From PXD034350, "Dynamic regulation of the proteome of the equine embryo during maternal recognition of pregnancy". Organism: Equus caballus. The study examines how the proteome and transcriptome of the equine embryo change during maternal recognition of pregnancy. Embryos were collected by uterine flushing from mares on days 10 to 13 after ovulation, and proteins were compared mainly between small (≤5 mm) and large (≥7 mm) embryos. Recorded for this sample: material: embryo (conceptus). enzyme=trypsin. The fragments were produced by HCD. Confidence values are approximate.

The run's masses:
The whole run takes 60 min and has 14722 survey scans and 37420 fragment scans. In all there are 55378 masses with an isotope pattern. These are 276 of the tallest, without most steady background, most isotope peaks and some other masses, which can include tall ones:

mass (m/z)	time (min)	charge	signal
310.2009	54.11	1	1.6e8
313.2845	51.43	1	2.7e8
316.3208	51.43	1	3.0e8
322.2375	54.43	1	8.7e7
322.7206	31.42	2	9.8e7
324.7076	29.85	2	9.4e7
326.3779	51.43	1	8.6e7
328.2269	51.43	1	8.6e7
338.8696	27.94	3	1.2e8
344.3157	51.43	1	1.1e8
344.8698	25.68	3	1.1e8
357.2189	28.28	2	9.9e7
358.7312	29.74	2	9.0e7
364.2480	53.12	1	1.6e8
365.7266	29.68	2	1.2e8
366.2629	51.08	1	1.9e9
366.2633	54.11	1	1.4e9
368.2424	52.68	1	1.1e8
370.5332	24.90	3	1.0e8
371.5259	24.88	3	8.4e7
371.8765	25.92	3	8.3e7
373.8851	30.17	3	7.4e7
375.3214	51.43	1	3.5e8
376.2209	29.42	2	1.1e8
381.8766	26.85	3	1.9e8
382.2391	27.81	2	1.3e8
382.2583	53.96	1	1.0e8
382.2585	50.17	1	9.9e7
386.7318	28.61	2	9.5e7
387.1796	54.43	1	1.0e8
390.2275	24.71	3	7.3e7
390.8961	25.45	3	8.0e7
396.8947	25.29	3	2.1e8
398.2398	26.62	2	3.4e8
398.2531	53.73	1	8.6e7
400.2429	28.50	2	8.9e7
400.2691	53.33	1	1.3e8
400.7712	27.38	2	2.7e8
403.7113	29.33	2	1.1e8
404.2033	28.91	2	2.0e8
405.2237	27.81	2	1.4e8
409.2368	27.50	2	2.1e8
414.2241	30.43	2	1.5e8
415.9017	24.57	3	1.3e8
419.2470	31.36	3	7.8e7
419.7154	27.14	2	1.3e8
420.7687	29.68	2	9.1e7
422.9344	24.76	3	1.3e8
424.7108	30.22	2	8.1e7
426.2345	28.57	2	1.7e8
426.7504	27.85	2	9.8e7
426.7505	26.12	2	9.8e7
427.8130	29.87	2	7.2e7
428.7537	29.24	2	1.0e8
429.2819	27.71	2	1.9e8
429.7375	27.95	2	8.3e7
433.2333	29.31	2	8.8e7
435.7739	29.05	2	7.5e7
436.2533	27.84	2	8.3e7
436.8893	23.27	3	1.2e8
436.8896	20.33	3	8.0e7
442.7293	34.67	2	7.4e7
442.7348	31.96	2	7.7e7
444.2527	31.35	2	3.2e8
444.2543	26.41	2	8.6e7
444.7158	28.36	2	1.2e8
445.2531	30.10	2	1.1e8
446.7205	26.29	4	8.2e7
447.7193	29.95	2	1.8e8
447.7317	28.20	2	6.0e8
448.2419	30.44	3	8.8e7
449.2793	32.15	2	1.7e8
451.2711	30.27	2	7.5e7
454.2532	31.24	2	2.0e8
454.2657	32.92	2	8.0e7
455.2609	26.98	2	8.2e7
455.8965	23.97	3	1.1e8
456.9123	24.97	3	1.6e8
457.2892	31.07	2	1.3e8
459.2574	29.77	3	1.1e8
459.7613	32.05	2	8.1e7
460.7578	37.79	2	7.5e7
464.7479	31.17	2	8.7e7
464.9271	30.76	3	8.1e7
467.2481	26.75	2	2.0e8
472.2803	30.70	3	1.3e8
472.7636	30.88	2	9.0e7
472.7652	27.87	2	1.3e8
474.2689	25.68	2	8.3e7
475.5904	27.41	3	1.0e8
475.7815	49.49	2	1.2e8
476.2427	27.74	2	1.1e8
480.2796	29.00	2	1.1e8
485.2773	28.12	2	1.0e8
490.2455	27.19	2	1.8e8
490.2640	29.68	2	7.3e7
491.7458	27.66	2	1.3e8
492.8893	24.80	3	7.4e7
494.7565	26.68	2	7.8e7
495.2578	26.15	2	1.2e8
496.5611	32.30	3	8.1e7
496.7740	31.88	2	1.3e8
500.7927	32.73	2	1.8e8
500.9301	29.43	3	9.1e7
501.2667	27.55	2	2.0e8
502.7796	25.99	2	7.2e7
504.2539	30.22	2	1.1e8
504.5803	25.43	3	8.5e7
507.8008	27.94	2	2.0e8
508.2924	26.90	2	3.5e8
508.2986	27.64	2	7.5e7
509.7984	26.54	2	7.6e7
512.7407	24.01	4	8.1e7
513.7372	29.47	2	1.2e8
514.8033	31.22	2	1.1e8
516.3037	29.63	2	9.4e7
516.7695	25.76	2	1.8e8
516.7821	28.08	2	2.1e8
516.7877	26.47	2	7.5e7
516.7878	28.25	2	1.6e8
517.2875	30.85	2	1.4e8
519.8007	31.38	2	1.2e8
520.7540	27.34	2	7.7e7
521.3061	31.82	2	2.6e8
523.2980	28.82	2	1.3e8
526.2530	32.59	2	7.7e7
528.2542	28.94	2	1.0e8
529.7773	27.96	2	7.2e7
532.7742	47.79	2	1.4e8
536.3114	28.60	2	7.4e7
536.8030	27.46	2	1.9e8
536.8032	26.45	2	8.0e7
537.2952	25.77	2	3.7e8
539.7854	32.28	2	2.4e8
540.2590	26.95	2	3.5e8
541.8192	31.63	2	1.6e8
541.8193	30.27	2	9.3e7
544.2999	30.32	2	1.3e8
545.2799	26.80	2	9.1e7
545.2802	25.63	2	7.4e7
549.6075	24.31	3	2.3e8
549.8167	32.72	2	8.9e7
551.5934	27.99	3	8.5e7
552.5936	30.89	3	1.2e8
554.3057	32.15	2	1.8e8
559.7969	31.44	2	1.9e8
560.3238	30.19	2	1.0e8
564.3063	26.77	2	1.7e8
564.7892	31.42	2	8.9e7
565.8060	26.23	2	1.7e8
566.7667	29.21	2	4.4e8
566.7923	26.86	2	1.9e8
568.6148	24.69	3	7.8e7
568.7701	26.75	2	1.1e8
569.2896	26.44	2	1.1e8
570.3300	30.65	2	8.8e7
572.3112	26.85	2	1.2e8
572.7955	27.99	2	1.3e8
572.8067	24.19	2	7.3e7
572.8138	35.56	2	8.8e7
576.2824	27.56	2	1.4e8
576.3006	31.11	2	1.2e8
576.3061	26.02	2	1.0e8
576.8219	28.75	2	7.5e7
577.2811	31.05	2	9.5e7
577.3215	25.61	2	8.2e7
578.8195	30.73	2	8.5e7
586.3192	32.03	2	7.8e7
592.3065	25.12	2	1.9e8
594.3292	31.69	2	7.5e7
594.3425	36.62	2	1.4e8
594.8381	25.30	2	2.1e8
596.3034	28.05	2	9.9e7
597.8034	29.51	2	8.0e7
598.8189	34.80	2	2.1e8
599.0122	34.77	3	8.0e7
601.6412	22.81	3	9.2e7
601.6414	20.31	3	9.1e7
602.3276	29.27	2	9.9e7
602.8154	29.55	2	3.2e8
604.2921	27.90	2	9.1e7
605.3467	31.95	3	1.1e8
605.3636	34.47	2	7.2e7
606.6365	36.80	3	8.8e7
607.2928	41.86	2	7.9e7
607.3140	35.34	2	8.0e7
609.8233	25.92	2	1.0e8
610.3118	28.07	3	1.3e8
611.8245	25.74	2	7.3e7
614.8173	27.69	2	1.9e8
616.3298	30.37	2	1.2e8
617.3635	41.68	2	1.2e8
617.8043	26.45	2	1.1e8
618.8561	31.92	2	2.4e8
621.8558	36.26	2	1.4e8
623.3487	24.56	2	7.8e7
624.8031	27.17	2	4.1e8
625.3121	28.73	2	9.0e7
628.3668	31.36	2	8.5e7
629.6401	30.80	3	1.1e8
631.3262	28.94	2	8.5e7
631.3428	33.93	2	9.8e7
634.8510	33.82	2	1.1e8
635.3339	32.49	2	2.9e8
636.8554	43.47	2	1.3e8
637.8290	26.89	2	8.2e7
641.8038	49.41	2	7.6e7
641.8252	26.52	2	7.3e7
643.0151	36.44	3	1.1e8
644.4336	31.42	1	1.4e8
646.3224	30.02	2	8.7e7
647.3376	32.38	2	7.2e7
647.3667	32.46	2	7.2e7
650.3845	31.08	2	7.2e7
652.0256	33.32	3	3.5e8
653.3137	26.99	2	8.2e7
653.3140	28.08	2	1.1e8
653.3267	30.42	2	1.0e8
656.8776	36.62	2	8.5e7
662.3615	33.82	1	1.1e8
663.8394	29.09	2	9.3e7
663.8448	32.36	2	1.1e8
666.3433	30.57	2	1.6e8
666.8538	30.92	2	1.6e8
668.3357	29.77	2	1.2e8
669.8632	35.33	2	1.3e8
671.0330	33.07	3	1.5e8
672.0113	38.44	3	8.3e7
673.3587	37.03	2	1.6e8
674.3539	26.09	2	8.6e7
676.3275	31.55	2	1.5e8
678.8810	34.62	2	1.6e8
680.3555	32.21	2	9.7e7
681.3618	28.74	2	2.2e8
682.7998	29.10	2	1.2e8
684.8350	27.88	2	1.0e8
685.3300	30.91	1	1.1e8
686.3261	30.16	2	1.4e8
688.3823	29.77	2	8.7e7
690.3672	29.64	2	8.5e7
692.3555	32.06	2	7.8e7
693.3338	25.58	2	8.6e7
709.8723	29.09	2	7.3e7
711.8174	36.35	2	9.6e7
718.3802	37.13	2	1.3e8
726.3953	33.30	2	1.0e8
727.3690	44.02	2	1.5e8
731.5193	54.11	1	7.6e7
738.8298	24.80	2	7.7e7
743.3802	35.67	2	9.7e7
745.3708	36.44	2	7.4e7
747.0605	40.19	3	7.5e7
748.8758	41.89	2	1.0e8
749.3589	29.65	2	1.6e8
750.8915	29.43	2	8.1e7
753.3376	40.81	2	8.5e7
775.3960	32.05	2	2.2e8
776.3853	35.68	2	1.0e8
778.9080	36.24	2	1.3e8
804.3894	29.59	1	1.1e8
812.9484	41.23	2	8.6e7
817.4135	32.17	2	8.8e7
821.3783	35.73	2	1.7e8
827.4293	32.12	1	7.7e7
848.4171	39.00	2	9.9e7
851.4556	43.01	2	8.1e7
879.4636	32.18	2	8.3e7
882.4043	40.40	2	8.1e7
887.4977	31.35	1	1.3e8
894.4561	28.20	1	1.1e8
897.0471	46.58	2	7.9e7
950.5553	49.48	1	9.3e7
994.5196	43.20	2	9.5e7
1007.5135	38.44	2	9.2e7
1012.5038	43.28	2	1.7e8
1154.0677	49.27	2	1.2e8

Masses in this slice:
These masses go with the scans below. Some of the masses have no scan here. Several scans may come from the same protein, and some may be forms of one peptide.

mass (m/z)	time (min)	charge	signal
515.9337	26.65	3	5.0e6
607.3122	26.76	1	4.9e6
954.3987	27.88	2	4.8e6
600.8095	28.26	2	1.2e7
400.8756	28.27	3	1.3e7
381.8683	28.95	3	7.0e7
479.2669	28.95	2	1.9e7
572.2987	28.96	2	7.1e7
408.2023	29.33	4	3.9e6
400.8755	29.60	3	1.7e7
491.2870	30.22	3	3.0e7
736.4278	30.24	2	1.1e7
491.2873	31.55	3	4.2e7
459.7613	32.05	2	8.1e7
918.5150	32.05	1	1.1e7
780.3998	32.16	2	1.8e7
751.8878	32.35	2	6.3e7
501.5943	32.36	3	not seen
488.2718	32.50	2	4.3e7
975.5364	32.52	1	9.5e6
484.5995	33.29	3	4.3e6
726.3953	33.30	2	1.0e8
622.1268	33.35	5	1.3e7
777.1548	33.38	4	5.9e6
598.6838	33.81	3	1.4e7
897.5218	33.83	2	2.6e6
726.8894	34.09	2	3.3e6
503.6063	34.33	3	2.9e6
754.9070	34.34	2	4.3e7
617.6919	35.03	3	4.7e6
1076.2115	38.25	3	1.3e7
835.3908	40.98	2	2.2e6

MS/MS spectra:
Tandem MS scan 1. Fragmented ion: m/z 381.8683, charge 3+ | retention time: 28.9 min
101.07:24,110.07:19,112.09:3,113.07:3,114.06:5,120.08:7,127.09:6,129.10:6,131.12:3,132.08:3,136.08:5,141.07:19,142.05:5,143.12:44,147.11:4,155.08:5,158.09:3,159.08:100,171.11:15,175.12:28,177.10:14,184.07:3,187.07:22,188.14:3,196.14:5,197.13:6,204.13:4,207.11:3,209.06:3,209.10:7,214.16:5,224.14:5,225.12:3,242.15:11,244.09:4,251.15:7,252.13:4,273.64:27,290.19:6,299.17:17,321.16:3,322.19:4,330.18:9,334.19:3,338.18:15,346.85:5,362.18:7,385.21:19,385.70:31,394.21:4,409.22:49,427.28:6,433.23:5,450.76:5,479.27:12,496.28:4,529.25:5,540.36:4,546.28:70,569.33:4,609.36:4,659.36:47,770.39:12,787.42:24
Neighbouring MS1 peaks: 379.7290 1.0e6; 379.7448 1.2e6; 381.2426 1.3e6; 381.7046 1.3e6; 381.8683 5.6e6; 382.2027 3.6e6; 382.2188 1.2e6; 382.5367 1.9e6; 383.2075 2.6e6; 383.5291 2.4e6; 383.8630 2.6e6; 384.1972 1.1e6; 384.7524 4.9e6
Candidate sequences:
#1 DAGLQLHAYR: 99%
Fragment assignments: 175.12 (y1 +R), 338.18 (y2 +Y), 409.22 (y3 +A), 546.28 (y4 +H), 273.64 (y4++), 659.36 (y5 +L), 330.18 (y5++), 787.42 (y6 +Q), 394.21 (y6++), 450.76 (y7++ +L), 479.27 (y8++ +G), 187.07 (b2 +DA), 244.09 (b3 +G), 158.09 (y1-NH3), 321.16 (y2-NH3), 529.25 (y4-NH3), 770.39 (y6-NH3), 385.70 (y6-NH3++), 159.08 (a2), 143.12 (int GL-CO), 171.11 (int GL), 209.10 (int HA), 214.16 (int LQ-CO), 242.15 (int LQ), 251.15 (int LH), 299.17 (int GLQ), 322.19 (int LHA), 101.07 (imm Q), 110.07 (imm H), 112.09 (imm R-NH3), 136.08 (imm Y)

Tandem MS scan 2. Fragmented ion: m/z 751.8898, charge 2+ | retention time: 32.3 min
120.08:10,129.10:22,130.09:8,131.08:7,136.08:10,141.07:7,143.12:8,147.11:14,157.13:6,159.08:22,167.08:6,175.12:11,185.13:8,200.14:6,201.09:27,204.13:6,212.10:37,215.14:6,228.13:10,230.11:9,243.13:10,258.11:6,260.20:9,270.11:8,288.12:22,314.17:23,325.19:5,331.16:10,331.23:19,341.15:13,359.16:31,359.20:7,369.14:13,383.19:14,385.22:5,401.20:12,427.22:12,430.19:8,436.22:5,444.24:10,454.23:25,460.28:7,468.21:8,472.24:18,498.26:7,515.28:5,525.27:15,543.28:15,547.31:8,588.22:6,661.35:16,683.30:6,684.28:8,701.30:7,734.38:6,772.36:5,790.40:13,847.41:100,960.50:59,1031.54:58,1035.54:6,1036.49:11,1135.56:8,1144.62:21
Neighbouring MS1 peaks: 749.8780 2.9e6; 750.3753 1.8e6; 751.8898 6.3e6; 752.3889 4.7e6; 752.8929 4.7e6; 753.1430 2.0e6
Candidate sequences:
#1 ASAELALGENSEALK: 99%
Fragment assignments: 147.11 (y1 +K), 260.20 (y2 +L), 331.23 (y3 +A), 460.28 (y4 +E), 547.31 (y5 +S), 661.35 (y6 +N), 790.40 (y7 +E), 847.41 (y8 +G), 960.50 (y9 +L), 1031.54 (y10 +A), 1144.62 (y11 +L), 159.08 (b2 +AS), 230.11 (b3 +A), 359.16 (b4 +E), 472.24 (b5 +L), 543.28 (b6 +A), 129.10 (y1-H2O), 130.09 (y1-NH3), 141.07 (b2-H2O), 212.10 (b3-H2O), 341.15 (b4-H2O), 454.23 (b5-H2O), 525.27 (b6-H2O), 131.08 (a2), 331.16 (a4), 444.24 (a5), 515.28 (a6), 157.13 (int LA-CO), 185.13 (int LA), 201.09 (int AE), 215.14 (int EL-CO), 243.13 (int EL), 270.11 (int SAE-H2O), 288.12 (int SAE), 314.17 (int AEL), 401.20 (int SAEL)

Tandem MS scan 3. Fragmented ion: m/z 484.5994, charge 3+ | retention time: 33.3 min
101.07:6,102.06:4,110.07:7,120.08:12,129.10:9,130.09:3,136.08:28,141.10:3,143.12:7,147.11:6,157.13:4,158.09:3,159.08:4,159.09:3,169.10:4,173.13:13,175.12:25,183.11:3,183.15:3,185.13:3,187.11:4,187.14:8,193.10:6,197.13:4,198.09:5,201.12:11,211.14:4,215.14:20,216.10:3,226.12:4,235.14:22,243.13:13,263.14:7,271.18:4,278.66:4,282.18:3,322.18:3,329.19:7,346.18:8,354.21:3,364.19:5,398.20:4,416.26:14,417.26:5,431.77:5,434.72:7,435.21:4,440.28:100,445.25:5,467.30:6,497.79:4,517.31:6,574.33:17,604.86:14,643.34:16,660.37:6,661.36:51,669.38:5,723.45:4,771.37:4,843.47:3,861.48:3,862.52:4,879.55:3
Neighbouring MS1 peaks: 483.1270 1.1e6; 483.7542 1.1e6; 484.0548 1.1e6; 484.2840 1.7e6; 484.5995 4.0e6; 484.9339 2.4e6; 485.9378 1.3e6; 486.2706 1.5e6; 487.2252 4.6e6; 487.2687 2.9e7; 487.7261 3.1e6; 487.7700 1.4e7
Candidate sequences:
#1 YVTVQSISGTGALR: 99%
Fragment assignments: 175.12 (y1 +R), 416.26 (y4 +GAL), 517.31 (y5 +T), 574.33 (y6 +G), 661.36 (y7 +S), 861.48 (y9 +SI), 263.14 (b2 +YV), 364.19 (b3 +T), 158.09 (y1-NH3), 271.18 (y2-NH3), 278.66 (y6-H2O++), 322.18 (y7-H2O++), 843.47 (y9-H2O), 346.18 (b3-H2O), 445.25 (b4-H2O), 235.14 (a2), 198.09 (int GTG-H2O), 216.10 (int GTG), 101.07 (imm Q), 136.08 (imm Y)

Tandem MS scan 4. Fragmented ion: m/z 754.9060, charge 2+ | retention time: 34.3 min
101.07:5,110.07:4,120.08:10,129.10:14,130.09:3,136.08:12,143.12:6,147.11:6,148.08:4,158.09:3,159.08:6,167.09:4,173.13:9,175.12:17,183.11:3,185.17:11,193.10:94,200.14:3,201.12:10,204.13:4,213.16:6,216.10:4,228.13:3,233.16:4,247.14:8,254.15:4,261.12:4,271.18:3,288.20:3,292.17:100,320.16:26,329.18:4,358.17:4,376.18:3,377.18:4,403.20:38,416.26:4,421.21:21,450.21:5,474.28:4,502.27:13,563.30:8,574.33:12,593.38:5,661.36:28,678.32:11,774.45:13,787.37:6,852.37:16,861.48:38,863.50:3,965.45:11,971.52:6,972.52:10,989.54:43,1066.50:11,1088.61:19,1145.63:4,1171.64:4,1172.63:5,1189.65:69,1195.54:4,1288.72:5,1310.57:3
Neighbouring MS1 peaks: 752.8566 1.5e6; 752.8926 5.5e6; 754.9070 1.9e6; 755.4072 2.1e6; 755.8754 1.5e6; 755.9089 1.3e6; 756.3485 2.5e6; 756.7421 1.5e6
Relative to scan 3, the neutral mass is about 57.02 Da heavier. The peaks in common include that scan's y1, y4, y6, y7 and y9. Shifted by that mass: scan 3's b2 to 320.16, b3 to 421.21.
Candidate sequences:
#1 (+57.02)-YVTVQSISGTGALR: 85%
#2 something unlisted: 15%
Fragment assignments: 175.12 (y1 +R), 288.20 (y2 +L), 416.26 (y4 +GA), 574.33 (y6 +GT), 661.36 (y7 +S), 774.45 (y8 +I), 861.48 (y9 +S), 989.54 (y10 +Q), 1088.61 (y11 +V), 1189.65 (y12 +T), 1288.72 (y13 +V), 320.16 (b2 +(+57.02)-YV), 421.21 (b3 +T), 158.09 (y1-NH3), 271.18 (y2-NH3), 971.52 (y10-H2O), 972.52 (y10-NH3), 1171.64 (y12-H2O), 1172.63 (y12-NH3), 403.20 (b3-H2O), 502.27 (b4-H2O), 193.10 (a1), 292.17 (a2), 159.08 (int GT), 173.13 (int VT-CO), 183.11 (int VT-H2O), 200.14 (int VQ-CO), 201.12 (int VT), 216.10 (int QS), 228.13 (int VQ), 329.18 (int TVQ), 101.07 (imm Q), 136.08 (imm Y)

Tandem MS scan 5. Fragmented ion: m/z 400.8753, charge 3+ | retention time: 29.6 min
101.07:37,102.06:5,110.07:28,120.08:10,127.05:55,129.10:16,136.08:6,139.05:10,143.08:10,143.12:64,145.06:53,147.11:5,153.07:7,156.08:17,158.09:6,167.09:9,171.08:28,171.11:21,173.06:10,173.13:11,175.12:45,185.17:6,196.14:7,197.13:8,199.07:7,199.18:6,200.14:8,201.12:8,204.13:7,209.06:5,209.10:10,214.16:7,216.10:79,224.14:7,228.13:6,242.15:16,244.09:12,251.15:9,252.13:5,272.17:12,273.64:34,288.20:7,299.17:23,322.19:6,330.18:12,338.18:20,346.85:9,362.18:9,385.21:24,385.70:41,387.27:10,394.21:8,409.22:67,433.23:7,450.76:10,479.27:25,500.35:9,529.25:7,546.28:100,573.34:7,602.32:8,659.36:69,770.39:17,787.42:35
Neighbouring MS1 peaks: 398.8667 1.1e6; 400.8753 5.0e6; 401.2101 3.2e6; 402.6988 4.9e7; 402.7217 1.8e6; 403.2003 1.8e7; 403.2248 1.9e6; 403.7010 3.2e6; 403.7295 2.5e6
Candidate sequences:
#1 (+57.02)-DAGLQLHAYR: 45%
#2 D(+57.02)AGLQLHAYR: 40%
Too few site-determining ions to place the modification firmly.
Fragment assignments under the best match: 175.12 (y1 +R), 338.18 (y2 +Y), 409.22 (y3 +A), 546.28 (y4 +H), 273.64 (y4++), 659.36 (y5 +L), 330.18 (y5++), 787.42 (y6 +Q), 394.21 (y6++), 450.76 (y7++ +L), 479.27 (y8++ +G), 173.06 (b1 +(+57.02)-D), 244.09 (b2 +A), 158.09 (y1-NH3), 529.25 (y4-NH3), 770.39 (y6-NH3), 385.70 (y6-NH3++), 145.06 (a1), 216.10 (a2), 143.12 (int GL-CO), 171.11 (int GL), 209.10 (int HA), 214.16 (int LQ-CO), 242.15 (int LQ), 251.15 (int LH), 299.17 (int GLQ), 322.19 (int LHA), 101.07 (imm Q), 110.07 (imm H), 136.08 (imm Y)

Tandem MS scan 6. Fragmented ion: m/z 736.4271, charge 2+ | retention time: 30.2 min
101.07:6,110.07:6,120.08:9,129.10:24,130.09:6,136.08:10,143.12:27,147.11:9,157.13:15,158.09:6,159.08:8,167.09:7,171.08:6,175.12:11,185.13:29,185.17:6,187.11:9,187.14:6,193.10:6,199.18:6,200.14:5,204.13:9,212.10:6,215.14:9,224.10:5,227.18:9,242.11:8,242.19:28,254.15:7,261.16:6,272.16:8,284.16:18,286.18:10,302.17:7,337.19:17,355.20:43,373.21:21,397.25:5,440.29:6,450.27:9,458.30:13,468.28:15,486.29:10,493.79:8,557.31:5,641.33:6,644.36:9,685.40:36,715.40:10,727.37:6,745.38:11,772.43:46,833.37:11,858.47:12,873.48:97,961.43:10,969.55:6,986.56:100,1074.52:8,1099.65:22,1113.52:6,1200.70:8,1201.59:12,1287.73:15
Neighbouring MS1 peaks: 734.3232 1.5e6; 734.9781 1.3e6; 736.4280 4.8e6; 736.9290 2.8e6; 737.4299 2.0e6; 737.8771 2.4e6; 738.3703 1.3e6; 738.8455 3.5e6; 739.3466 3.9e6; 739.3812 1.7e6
Candidate sequences:
#1 IASTILTSPD(+57.02)LRK: 70%
#2 something unlisted: 30%
Fragment assignments: 147.11 (y1 +K), 685.40 (y5), 772.43 (y6 +S), 873.48 (y7 +T), 986.56 (y8 +L), 493.79 (y8++), 1099.65 (y9 +I), 1200.70 (y10 +T), 1287.73 (y11 +S), 185.13 (b2 +IA), 272.16 (b3 +S), 373.21 (b4 +T), 486.29 (b5 +I), 129.10 (y1-H2O), 130.09 (y1-NH3), 254.15 (b3-H2O), 355.20 (b4-H2O), 468.28 (b5-H2O), 157.13 (a2), 458.30 (a5), 159.08 (int AS), 187.14 (int TI-CO), 199.18 (int IL-CO), 215.14 (int TI), 227.18 (int IL), 284.16 (int STI-H2O), 302.17 (int STI)

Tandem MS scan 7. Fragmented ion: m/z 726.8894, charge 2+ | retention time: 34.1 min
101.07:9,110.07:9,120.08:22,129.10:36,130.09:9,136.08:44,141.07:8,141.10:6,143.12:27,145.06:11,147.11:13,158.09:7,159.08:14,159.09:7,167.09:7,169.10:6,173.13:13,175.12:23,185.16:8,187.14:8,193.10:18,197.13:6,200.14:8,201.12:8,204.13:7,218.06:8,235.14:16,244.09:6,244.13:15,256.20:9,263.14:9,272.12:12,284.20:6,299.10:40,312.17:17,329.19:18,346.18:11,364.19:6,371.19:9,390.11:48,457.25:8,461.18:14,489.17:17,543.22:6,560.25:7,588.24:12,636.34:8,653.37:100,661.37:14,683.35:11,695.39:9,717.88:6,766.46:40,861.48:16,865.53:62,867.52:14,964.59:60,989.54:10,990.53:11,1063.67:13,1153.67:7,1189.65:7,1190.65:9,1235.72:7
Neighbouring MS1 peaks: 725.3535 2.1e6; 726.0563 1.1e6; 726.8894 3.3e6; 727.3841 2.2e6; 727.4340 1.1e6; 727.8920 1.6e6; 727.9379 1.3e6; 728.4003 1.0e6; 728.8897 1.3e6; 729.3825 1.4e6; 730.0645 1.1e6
Compared with scan 3, the neutral mass is about 0.99 Da heavier. The peaks in common include that scan's b2, b3, y1, y7 and y9.
Candidate sequences:
#1 YVTVQ(+0.98)SISGTGALR: 50%
#2 YVTVQSISGTGALR at M+1: 15%
#3 something unlisted: 35%
Either deamidation, or the instrument picked a heavier isotope.
Fragment assignments under the best match: 175.12 (y1 +R), 661.37 (y7), 861.48 (y9 +SI), 990.53 (y10 +Q(+0.98)), 1190.65 (y12 +TV), 263.14 (b2 +YV), 364.19 (b3 +T), 158.09 (y1-NH3), 636.34 (y13-H2O++), 346.18 (b3-H2O), 235.14 (a2), 717.88 (precursor-H2O++), 136.08 (imm Y)

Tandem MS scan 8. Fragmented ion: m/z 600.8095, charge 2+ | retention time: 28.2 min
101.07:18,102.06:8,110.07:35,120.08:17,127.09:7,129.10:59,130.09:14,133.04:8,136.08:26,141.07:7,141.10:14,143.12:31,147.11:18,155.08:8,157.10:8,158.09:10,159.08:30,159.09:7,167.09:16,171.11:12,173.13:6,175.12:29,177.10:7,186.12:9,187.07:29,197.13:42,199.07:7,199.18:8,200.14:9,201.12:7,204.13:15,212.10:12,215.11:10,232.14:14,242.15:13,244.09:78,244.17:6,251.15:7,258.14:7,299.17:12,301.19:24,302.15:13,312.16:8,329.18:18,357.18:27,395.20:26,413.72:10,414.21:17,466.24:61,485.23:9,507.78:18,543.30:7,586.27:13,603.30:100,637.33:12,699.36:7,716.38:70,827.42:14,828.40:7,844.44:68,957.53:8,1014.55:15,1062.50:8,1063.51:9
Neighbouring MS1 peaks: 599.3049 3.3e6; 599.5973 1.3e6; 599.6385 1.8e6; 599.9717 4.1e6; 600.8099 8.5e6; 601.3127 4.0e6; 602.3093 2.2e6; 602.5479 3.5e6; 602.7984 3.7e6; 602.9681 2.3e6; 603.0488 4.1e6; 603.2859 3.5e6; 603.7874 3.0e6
Candidate sequences: unknown

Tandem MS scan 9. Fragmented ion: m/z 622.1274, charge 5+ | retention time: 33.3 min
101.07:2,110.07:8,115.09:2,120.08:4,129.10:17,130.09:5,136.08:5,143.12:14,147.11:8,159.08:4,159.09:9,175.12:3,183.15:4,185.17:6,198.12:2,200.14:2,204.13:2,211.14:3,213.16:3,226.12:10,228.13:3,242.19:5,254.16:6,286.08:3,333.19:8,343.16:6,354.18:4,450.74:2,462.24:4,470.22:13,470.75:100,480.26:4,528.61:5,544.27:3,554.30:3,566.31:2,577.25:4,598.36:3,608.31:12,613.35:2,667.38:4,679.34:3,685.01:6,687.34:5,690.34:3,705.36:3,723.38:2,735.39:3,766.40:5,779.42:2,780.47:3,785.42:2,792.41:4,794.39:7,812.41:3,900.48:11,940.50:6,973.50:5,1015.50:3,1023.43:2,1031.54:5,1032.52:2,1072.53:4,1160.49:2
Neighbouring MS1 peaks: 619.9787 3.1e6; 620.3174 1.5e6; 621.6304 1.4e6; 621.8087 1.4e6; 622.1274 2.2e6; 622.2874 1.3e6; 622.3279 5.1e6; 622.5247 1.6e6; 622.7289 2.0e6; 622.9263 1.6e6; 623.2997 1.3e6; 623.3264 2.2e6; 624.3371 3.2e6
Candidate sequences:
#1 IPQQSIILLHAC(+57.02)AHNPTGVDPRPEQWK at M+1: 90%
Fragment assignments: 147.11 (y1 +K), 333.19 (y2 +W), 687.34 (y5 +PEQ), 940.50 (y7 +PR), 470.75 (y7++), 705.36 (y12++), 211.14 (b2 +IP), 554.30 (b5 +QQS), 667.38 (b6 +I), 780.47 (b7 +I), 566.31 (b15+++), 129.10 (y1-H2O), 130.09 (y1-NH3), 462.24 (y7-NH3++), 183.15 (a2), 159.08 (int TG), 198.12 (int PQ-CO), 226.12 (int PQ), 254.16 (int PR), 354.18 (int PQQ), 470.22 (int PTGVD), 480.26 (int PRPE), 608.31 (int PRPEQ), 794.39 (int PRPEQW), 101.07 (imm Q), 110.07 (imm H), 159.09 (imm W)

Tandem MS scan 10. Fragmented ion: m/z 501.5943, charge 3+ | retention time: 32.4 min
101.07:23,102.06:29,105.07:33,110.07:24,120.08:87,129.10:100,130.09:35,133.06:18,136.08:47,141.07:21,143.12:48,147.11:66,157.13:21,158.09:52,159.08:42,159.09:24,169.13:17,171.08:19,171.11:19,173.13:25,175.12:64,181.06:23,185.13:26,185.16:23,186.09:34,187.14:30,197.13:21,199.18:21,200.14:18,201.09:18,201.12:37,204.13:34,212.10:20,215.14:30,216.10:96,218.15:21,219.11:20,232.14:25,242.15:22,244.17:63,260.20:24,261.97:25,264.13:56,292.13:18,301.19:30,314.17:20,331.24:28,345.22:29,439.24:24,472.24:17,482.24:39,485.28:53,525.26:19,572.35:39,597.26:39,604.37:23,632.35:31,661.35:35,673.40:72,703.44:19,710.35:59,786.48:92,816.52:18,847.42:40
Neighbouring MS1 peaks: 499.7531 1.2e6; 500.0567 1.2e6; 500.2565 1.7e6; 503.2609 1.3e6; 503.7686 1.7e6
The same neutral mass as scan 2, at another charge and at about the same time. Shared peaks include that scan's b2, b5, y1, y2, y3, y6 and y8.
Candidate sequences:
#1 ASAELALGENSEALK: 99%
Fragment assignments: 147.11 (y1 +K), 260.20 (y2 +L), 331.24 (y3 +A), 661.35 (y6 +NSE), 847.42 (y8 +GE), 159.08 (b2 +AS), 472.24 (b5 +AEL), 129.10 (y1-H2O), 130.09 (y1-NH3), 141.07 (b2-H2O), 212.10 (b3-H2O), 525.26 (b6-H2O), 102.06 (imm E)

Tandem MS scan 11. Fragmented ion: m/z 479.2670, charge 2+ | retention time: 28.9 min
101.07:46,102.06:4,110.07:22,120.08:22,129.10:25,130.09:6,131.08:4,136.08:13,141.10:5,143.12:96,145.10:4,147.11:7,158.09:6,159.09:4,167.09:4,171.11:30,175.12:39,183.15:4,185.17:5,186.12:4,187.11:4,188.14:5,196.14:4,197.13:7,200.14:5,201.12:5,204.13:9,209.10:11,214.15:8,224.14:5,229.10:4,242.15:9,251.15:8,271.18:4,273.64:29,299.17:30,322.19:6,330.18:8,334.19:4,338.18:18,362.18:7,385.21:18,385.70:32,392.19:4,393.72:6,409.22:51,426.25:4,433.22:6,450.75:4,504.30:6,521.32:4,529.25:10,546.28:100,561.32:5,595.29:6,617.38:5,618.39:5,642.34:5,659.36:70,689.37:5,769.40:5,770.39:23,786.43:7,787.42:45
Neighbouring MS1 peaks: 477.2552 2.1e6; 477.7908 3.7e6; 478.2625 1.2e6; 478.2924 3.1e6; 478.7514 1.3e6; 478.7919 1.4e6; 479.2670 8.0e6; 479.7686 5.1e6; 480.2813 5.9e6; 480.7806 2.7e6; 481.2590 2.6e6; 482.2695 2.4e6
Compared with scan 1, this peptide measures about 186.06 Da lighter. The two peak together, so the shorter may have broken off the longer in the ion source. Shared peaks include scan 1's y2, y3, y4, y4++, y5, y5++, y6 and y7++.
Candidate sequences:
#1 GLQLHAYR: 99%
Fragment assignments: 175.12 (y1 +R), 338.18 (y2 +Y), 409.22 (y3 +A), 546.28 (y4 +H), 273.64 (y4++), 659.36 (y5 +L), 330.18 (y5++), 787.42 (y6 +Q), 450.75 (y7++ +L), 171.11 (b2 +GL), 299.17 (b3 +Q), 158.09 (y1-NH3), 392.19 (y3-NH3), 529.25 (y4-NH3), 642.34 (y5-NH3), 770.39 (y6-NH3), 385.70 (y6-NH3++), 143.12 (a2), 271.18 (a3), 209.10 (int HA), 214.15 (int LQ-CO), 242.15 (int LQ), 251.15 (int LH), 322.19 (int LHA), 101.07 (imm Q), 110.07 (imm H), 136.08 (imm Y)

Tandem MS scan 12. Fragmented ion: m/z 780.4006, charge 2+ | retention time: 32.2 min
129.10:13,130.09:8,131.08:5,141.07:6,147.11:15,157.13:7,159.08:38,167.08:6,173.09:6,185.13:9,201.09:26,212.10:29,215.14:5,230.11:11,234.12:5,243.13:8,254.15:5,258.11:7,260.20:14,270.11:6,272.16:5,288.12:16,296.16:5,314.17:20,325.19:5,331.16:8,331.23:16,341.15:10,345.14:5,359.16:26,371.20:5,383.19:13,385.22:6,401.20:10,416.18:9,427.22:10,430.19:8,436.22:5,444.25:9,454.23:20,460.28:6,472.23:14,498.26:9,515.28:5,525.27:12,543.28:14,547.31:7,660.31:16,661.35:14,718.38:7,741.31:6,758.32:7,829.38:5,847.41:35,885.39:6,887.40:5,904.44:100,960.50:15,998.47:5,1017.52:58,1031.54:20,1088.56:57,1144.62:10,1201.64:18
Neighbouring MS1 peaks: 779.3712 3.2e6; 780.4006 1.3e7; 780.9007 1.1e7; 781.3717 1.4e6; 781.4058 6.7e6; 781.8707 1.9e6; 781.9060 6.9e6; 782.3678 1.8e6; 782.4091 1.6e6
Compared with scan 2, this peptide measures about 57.02 Da heavier. The peaks in common include that scan's b4, b6, y1, y2, y3, y4, y5 and y6. Shifted by that mass: scan 2's y7 to 847.41, y8 to 904.44, y9 to 1017.52, y10 to 1088.56, y11 to 1201.64.
Candidate sequences:
#1 ASAELALGE(+57.02)NSEALK: 75%
#2 something unlisted: 25%
Fragment assignments: 147.11 (y1 +K), 260.20 (y2 +L), 331.23 (y3 +A), 460.28 (y4 +E), 547.31 (y5 +S), 661.35 (y6 +N), 847.41 (y7 +E(+57.02)), 904.44 (y8 +G), 1017.52 (y9 +L), 1088.56 (y10 +A), 1201.64 (y11 +L), 159.08 (b2 +AS), 230.11 (b3 +A), 359.16 (b4 +E), 543.28 (b6 +LA), 129.10 (y1-H2O), 130.09 (y1-NH3), 141.07 (b2-H2O), 212.10 (b3-H2O), 341.15 (b4-H2O), 454.23 (b5-H2O), 525.27 (b6-H2O), 131.08 (a2), 331.16 (a4), 515.28 (a6), 157.13 (int LA-CO), 173.09 (int AE-CO), 185.13 (int LA), 201.09 (int AE), 215.14 (int EL-CO), 243.13 (int EL), 270.11 (int SAE-H2O), 288.12 (int SAE), 296.16 (int AEL-H2O), 314.17 (int AEL), 401.20 (int SAEL)

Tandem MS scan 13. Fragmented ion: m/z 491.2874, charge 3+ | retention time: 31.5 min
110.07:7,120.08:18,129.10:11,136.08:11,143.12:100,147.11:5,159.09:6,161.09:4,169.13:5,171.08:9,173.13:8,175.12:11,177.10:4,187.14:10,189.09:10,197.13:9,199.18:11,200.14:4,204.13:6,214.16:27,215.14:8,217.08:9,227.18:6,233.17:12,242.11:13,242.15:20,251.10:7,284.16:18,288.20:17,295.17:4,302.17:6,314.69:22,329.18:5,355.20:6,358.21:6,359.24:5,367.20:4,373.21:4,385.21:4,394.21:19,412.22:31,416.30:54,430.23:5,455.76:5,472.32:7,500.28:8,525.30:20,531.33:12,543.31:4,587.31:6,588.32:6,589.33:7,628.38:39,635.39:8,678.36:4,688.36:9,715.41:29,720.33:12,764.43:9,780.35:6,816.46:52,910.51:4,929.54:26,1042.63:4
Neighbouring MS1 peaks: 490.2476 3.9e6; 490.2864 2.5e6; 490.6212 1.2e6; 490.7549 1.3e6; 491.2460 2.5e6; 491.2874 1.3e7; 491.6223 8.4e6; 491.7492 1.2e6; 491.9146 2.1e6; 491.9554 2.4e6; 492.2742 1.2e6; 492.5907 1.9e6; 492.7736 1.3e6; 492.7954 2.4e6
Candidate sequences:
#1 (+57.02)-IASTILTSPDLRK: 75%
#2 something unlisted: 25%
Fragment assignments: 147.11 (y1 +K), 416.30 (y3 +LR), 531.33 (y4 +D), 628.38 (y5 +P), 314.69 (y5++), 715.41 (y6 +S), 358.21 (y6++), 816.46 (y7 +T), 929.54 (y8 +L), 1042.63 (y9 +I), 242.15 (b2 +(+57.02)-IA), 329.18 (b3 +S), 430.23 (b4 +T), 543.31 (b5 +I), 129.10 (y1-H2O), 200.14 (y3-NH3++), 412.22 (b4-H2O), 525.30 (b5-H2O), 143.12 (a1), 214.16 (a2), 161.09 (int ST-CO), 171.08 (int ST-H2O), 187.14 (int TI-CO), 189.09 (int ST), 197.13 (int TI-H2O), 199.18 (int IL-CO), 215.14 (int TI), 227.18 (int IL), 284.16 (int STI-H2O), 302.17 (int STI), 373.21 (int ASTI)

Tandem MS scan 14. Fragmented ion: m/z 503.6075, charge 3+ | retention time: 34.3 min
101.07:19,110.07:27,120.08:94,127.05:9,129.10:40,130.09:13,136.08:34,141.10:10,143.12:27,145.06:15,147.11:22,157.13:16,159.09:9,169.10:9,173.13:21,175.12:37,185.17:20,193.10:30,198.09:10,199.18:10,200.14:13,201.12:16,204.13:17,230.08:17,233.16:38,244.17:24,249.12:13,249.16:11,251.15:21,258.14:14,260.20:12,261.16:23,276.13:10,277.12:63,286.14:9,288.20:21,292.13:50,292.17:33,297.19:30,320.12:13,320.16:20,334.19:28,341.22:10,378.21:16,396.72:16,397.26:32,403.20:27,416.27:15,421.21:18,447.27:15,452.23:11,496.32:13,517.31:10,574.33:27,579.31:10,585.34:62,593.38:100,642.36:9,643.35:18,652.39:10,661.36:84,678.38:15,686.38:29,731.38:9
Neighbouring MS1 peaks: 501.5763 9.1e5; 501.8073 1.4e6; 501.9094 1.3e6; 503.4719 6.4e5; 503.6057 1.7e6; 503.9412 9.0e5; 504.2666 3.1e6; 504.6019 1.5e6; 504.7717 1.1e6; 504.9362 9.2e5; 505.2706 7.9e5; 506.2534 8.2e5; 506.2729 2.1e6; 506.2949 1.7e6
The same neutral mass as scan 4, at another charge and at about the same time. The peaks in common include that scan's b2, b3, y1, y2, y4, y6 and y7.
Candidate sequences:
#1 (+57.02)-YVTVQSISGTGALR: 70%
#2 something unlisted: 30%
Fragment assignments: 175.12 (y1 +R), 288.20 (y2 +L), 416.27 (y4 +GA), 517.31 (y5 +T), 574.33 (y6 +G), 661.36 (y7 +S), 320.16 (b2 +(+57.02)-YV), 421.21 (b3 +T), 643.35 (y7-H2O), 403.20 (b3-H2O), 193.10 (a1), 292.17 (a2), 258.14 (int ISG), 101.07 (imm Q), 136.08 (imm Y)

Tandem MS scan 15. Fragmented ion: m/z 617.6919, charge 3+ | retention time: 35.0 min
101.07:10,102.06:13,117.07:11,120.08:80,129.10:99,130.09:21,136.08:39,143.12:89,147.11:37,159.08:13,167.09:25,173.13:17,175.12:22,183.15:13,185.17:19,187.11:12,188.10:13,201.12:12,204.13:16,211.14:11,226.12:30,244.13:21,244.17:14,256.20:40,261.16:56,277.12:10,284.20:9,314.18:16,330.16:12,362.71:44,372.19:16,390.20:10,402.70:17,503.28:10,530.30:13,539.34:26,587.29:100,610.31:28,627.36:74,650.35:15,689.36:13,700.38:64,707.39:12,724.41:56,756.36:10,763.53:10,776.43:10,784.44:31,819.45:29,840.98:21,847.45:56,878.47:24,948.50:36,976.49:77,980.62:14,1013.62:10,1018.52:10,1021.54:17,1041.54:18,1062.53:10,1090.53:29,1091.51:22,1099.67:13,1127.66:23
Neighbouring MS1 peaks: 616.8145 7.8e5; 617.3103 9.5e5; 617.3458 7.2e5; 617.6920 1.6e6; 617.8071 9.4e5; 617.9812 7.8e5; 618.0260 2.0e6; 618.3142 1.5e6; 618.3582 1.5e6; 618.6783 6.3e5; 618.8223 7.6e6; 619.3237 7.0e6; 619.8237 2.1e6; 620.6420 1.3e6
Candidate sequences:
#1 (+57.02)-ILIRPLYSNPPLNGAR: 80%
#2 something unlisted: 20%
Fragment assignments: 175.12 (y1 +R), 530.30 (y5), 627.36 (y6 +P), 314.18 (y6++), 724.41 (y7 +P), 362.71 (y7++), 784.44 (y14++), 840.98 (y15++ +L), 284.20 (b2 +(+57.02)-IL), 763.53 (b6), 1013.62 (b8 +YS), 1127.66 (b9 +N), 707.39 (y7-NH3), 143.12 (a1), 256.20 (a2), 1099.67 (a9), 136.08 (imm Y)

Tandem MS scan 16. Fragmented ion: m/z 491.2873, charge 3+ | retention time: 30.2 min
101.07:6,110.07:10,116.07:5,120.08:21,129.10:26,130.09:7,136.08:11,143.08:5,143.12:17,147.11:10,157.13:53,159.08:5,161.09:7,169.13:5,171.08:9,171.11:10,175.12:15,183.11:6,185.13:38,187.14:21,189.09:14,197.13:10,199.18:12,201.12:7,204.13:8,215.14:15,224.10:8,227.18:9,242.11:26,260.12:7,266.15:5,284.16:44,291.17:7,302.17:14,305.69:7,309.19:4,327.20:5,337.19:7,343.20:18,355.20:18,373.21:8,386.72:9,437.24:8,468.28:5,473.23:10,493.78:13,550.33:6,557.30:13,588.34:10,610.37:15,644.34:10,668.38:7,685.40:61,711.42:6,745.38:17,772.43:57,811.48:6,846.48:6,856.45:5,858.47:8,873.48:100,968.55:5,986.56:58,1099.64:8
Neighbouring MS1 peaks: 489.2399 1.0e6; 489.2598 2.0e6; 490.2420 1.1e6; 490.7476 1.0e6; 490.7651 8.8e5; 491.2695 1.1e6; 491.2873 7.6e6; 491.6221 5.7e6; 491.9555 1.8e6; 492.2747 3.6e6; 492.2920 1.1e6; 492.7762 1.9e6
Candidate sequences:
#1 IASTILTSPD(+57.02)LRK: 70%
#2 something unlisted: 30%
Fragment assignments: 147.11 (y1 +K), 685.40 (y5), 343.20 (y5++), 772.43 (y6 +S), 386.72 (y6++), 873.48 (y7 +T), 437.24 (y7++), 986.56 (y8 +L), 493.78 (y8++), 1099.64 (y9 +I), 550.33 (y9++), 185.13 (b2 +IA), 373.21 (b4 +ST), 129.10 (y1-H2O), 130.09 (y1-NH3), 668.38 (y5-NH3), 856.45 (y7-NH3), 968.55 (y8-H2O), 355.20 (b4-H2O), 468.28 (b5-H2O), 157.13 (a2), 159.08 (int AS), 161.09 (int ST-CO), 171.08 (int ST-H2O), 187.14 (int TI-CO), 189.09 (int ST), 197.13 (int TI-H2O), 199.18 (int IL-CO), 215.14 (int TI), 227.18 (int IL), 242.11 (int AST-H2O), 260.12 (int AST), 284.16 (int STI-H2O), 302.17 (int STI)

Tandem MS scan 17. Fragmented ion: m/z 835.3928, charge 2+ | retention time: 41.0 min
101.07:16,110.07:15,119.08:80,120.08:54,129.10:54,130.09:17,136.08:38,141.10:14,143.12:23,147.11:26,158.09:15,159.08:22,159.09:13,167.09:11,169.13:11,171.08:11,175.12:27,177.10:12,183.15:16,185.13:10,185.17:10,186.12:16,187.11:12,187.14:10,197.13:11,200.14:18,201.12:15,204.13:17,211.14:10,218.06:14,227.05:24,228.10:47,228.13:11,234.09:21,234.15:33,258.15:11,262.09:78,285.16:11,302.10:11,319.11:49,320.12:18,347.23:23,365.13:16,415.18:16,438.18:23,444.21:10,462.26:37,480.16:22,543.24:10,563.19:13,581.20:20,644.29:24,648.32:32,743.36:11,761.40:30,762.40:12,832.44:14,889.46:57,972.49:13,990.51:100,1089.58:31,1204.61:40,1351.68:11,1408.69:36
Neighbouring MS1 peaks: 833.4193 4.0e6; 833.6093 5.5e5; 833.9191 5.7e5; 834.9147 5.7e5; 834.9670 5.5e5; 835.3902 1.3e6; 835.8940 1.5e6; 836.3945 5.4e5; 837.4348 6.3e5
Candidate sequences:
#1 TC(+57.02)GFDVTGALE(+57.02)DISK: 90%
Fragment assignments: 147.11 (y1 +K), 234.15 (y2 +S), 347.23 (y3 +I), 462.26 (y4 +D), 648.32 (y5 +E(+57.02)), 761.40 (y6 +L), 832.44 (y7 +A), 889.46 (y8 +G), 990.51 (y9 +T), 1089.58 (y10 +V), 1204.61 (y11 +D), 1351.68 (y12 +F), 1408.69 (y13 +G), 262.09 (b2 +TC(+57.02)), 319.11 (b3 +G), 581.20 (b5 +FD), 129.10 (y1-H2O), 130.09 (y1-NH3), 563.19 (b5-H2O), 234.09 (a2), 159.08 (int TG), 185.13 (int AL), 201.12 (int VT), 218.06 (int C(+57.02)G), 258.15 (int VTG), 302.10 (int E(+57.02)D), 320.12 (int GFD), 365.13 (int C(+57.02)GF), 415.18 (int LE(+57.02)D), 480.16 (int C(+57.02)GFD), 120.08 (imm F)

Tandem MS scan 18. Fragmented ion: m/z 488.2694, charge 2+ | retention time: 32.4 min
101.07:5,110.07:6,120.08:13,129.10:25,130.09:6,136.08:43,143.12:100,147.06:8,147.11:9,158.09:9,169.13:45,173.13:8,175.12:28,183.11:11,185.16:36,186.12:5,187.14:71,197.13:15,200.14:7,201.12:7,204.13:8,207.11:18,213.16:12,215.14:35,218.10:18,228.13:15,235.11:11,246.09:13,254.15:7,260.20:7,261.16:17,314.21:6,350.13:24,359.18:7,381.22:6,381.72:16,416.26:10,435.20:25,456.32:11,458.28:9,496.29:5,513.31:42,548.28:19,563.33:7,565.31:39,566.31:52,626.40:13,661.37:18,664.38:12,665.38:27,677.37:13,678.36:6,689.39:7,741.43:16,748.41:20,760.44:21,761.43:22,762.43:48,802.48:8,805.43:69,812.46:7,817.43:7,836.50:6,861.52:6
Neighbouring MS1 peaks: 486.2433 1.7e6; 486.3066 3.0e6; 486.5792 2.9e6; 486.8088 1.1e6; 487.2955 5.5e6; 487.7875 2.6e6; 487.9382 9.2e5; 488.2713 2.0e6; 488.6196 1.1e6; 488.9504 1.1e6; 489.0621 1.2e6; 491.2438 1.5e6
Candidate sequences:
#1 (+57.02)-IGANFLQR: 85%
#2 something unlisted: 15%
Fragment assignments: 175.12 (y1 +R), 416.26 (y3 +LQ), 563.33 (y4 +F), 677.37 (y5 +N), 748.41 (y6 +A), 805.43 (y7 +G), 228.13 (b2 +(+57.02)-IG), 158.09 (y1-NH3), 143.12 (a1), 200.14 (a2), 101.07 (imm Q), 120.08 (imm F)
Likely co-fragmented peptide: YADLPGIAR (2+, m/z 488.27): 235.11 (b2), 350.13 (b3), 513.31 (y5), 626.40 (y6), 741.43 (y7), 812.46 (y8)

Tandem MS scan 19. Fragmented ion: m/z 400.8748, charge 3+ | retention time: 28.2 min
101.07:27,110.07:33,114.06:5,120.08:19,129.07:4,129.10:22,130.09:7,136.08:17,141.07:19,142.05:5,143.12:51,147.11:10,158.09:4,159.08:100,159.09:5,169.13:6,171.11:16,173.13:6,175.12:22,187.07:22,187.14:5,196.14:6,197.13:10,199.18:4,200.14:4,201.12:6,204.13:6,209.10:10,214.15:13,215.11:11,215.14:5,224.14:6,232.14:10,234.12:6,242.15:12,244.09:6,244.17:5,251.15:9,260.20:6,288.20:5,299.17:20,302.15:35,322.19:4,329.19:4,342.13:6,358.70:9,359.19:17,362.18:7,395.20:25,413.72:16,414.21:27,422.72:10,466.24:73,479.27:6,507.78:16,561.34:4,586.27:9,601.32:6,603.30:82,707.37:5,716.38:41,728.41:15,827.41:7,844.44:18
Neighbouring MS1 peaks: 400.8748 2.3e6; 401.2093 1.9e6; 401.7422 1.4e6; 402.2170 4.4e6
Candidate sequences: not identified

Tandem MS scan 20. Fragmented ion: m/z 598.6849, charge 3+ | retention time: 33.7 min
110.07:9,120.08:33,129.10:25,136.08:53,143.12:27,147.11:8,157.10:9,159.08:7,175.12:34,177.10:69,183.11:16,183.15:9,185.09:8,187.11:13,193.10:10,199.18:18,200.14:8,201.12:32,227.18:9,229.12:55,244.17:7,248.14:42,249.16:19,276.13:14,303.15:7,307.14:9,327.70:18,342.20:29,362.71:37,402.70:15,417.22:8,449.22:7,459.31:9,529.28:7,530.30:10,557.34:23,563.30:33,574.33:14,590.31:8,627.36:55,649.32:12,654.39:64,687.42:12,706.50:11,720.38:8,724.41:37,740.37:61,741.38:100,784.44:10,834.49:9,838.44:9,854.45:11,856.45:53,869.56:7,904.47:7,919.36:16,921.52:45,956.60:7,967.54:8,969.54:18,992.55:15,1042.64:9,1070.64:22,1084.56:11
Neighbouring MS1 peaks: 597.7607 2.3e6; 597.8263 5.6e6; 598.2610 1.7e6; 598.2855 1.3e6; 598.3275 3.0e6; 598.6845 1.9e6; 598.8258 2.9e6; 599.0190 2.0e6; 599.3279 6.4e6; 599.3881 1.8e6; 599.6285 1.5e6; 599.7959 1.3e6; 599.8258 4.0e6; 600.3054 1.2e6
Candidate sequences:
#1 ILIRPLYSNPPLNGAR: 99%
Fragment assignments: 175.12 (y1 +R), 417.22 (y4 +NGA), 530.30 (y5 +L), 627.36 (y6 +P), 724.41 (y7 +P), 362.71 (y7++), 784.44 (y14++), 227.18 (b2 +IL), 706.50 (b6), 869.56 (b7 +Y), 956.60 (b8 +S), 1070.64 (b9 +N), 199.18 (a2), 1042.64 (a9), 136.08 (imm Y)
Likely co-fragmented peptide: LDIDSPPITAR (2+, m/z 599.33): 229.12 (b2), 342.20 (b3), 557.34 (y5), 654.39 (y6), 856.45 (y8), 969.54 (y9), 1084.56 (y10)

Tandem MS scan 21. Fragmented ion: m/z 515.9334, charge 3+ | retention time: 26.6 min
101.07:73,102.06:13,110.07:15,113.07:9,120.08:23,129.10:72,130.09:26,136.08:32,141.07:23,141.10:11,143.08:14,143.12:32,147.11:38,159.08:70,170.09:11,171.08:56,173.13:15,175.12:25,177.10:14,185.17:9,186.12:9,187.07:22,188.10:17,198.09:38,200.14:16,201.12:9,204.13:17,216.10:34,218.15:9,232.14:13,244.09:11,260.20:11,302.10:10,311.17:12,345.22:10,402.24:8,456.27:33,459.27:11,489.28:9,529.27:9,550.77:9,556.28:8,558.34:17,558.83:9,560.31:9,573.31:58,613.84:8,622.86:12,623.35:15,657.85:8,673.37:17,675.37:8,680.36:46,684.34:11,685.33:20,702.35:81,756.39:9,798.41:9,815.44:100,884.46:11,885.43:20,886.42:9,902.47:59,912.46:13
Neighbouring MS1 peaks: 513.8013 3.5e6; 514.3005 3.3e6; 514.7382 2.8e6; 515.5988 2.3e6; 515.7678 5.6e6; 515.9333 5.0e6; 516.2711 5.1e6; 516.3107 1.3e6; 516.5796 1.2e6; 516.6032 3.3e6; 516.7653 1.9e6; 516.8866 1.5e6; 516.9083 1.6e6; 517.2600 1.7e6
Candidate sequences:
#1 DADEAKRVE(+57.02)SQLK: 25%
#2 DADEAK(+57.02)RVESQLK: 10%
#3 something unlisted: 65%
Too few site-determining ions to place the modification firmly.
Fragment assignments under the best match: 147.11 (y1 +K), 260.20 (y2 +L), 558.34 (y9++), 622.86 (y10++ +E), 680.36 (y11++ +D), 187.07 (b2 +DA), 302.10 (b3 +D), 129.10 (y1-H2O), 130.09 (y1-NH3), 613.84 (y10-H2O++), 159.08 (a2), 101.07 (imm Q), 102.06 (imm E), 623.35 (y10++ iso1)

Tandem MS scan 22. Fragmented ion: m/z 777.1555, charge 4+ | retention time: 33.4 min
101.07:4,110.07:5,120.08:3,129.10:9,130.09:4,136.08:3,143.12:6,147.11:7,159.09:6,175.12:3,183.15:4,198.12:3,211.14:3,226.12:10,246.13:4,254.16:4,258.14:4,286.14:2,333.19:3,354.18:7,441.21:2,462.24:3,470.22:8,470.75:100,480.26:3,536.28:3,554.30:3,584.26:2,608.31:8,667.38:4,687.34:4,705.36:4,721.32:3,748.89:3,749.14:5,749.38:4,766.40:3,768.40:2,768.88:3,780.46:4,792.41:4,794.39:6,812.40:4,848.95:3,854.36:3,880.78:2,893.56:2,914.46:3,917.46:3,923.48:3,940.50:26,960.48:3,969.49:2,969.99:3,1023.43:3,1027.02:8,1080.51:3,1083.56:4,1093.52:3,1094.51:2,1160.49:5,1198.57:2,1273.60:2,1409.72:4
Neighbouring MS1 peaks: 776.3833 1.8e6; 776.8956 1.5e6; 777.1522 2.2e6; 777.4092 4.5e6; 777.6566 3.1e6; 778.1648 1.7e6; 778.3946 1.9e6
Candidate sequences:
#1 IPQQSIILLHAC(+57.02)AHNPTGVDPRPEQWK: 90%
Fragment assignments: 147.11 (y1 +K), 333.19 (y2 +W), 687.34 (y5 +PEQ), 940.50 (y7 +PR), 470.75 (y7++), 1409.72 (y12), 705.36 (y12++), 748.89 (y26++++), 211.14 (b2 +IP), 554.30 (b5 +QQS), 667.38 (b6 +I), 780.46 (b7 +I), 848.95 (b15++), 1083.56 (b20++), 129.10 (y1-H2O), 130.09 (y1-NH3), 923.48 (y7-NH3), 462.24 (y7-NH3++), 536.28 (b5-H2O), 183.15 (a2), 198.12 (int PQ-CO), 226.12 (int PQ), 254.16 (int PR), 258.14 (int TGV), 354.18 (int PQQ), 441.21 (int PQQS), 470.22 (int PTGVD), 480.26 (int PRPE), 608.31 (int PRPEQ), 794.39 (int PRPEQW), 101.07 (imm Q), 110.07 (imm H), 159.09 (imm W), 749.14 (y26++++ iso1), 749.38 (y26++++ iso2)

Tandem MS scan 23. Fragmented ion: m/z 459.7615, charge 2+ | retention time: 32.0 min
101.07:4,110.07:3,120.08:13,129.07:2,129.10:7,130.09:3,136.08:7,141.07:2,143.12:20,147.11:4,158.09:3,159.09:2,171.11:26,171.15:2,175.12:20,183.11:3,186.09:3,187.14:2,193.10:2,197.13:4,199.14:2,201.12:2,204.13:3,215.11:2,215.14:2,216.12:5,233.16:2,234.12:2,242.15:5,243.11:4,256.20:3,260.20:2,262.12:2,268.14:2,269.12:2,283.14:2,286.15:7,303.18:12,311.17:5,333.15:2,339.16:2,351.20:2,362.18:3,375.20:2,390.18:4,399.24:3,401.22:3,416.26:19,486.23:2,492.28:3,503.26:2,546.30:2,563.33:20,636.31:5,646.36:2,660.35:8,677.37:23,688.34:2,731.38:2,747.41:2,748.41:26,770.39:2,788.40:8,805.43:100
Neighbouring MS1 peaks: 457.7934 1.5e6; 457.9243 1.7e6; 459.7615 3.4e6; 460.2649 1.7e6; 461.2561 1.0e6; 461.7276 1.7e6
Compared with scan 18, this peptide measures about 57.02 Da lighter. The peaks in common include that scan's y1, y3, y4, y5, y6 and y7. Shifted by that mass: scan 18's b2 to 171.11.
Candidate sequences:
#1 IGANFLQR: 99%
Fragment assignments: 175.12 (y1 +R), 303.18 (y2 +Q), 416.26 (y3 +L), 563.33 (y4 +F), 677.37 (y5 +N), 748.41 (y6 +A), 805.43 (y7 +G), 171.11 (b2 +IG), 242.15 (b3 +A), 503.26 (b5 +NF), 158.09 (y1-NH3), 286.15 (y2-NH3), 399.24 (y3-NH3), 546.30 (y4-NH3), 660.35 (y5-NH3), 731.38 (y6-NH3), 788.40 (y7-NH3), 339.16 (b4-NH3), 486.23 (b5-NH3), 143.12 (a2), 129.07 (int GA), 186.09 (int AN), 234.12 (int NF-CO), 243.11 (int GAN), 262.12 (int NF), 333.15 (int ANF), 375.20 (int NFL), 390.18 (int GANF), 101.07 (imm Q), 120.08 (imm F)

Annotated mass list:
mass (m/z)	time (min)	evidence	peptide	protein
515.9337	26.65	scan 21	DADEAKRVE(+57.02)SQLK (only a guess)	GOT2, if the peptide is right
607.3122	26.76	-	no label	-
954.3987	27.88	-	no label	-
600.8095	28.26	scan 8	no label	-
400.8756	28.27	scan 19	no label	-
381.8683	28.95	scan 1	DAGLQLHAYR	GOT2
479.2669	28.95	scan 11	GLQLHAYR	GOT2
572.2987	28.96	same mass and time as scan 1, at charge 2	DAGLQLHAYR	GOT2
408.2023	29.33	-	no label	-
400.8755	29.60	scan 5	(+57.02)-DAGLQLHAYR (site uncertain)	GOT2
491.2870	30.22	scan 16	IASTILTSPD(+57.02)LRK (uncertain)	GOT2, if the peptide is right
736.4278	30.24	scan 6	IASTILTSPD(+57.02)LRK (uncertain)	GOT2, if the peptide is right
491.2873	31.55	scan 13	(+57.02)-IASTILTSPDLRK (uncertain)	GOT2, if the peptide is right
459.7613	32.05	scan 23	IGANFLQR	GOT2
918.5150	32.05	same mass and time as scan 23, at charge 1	IGANFLQR	GOT2
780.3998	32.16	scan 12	ASAELALGE(+57.02)NSEALK (uncertain)	GOT2, if the peptide is right
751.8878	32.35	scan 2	ASAELALGENSEALK	GOT2
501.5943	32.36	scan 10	ASAELALGENSEALK	GOT2
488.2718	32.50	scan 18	(+57.02)-IGANFLQR	GOT2
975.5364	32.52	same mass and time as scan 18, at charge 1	(+57.02)-IGANFLQR	GOT2
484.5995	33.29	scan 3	YVTVQSISGTGALR	GOT2
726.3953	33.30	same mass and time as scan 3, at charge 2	YVTVQSISGTGALR	GOT2
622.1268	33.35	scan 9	IPQQSIILLHAC(+57.02)AHNPTGVDPRPEQWK at M+1	GOT2
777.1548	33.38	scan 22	IPQQSIILLHAC(+57.02)AHNPTGVDPRPEQWK	GOT2
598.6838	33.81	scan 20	ILIRPLYSNPPLNGAR	GOT2
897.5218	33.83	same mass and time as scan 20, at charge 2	ILIRPLYSNPPLNGAR	GOT2
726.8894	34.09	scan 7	YVTVQ(+0.98)SISGTGALR (uncertain)	GOT2, if the peptide is right
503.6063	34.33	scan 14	(+57.02)-YVTVQSISGTGALR (uncertain)	GOT2, if the peptide is right
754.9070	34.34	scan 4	(+57.02)-YVTVQSISGTGALR	GOT2
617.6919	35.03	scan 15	(+57.02)-ILIRPLYSNPPLNGAR (uncertain)	GOT2, if the peptide is right
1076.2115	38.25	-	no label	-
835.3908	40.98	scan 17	TC(+57.02)GFDVTGALE(+57.02)DISK	GOT2

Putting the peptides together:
- Scans 1, 2, 3, 4, 5, 9, 10, 11, 17, 18, 20, 22 and 23: 8 peptides of Aspartate aminotransferase, mitochondrial (GOT2, P08907). These scans cover residues 79-93, 97-118, 142-151, 157-198 and 281-296 of its 401 residues. Scans 6, 7, 12, 13, 14, 15, 16 and 21 may belong here too.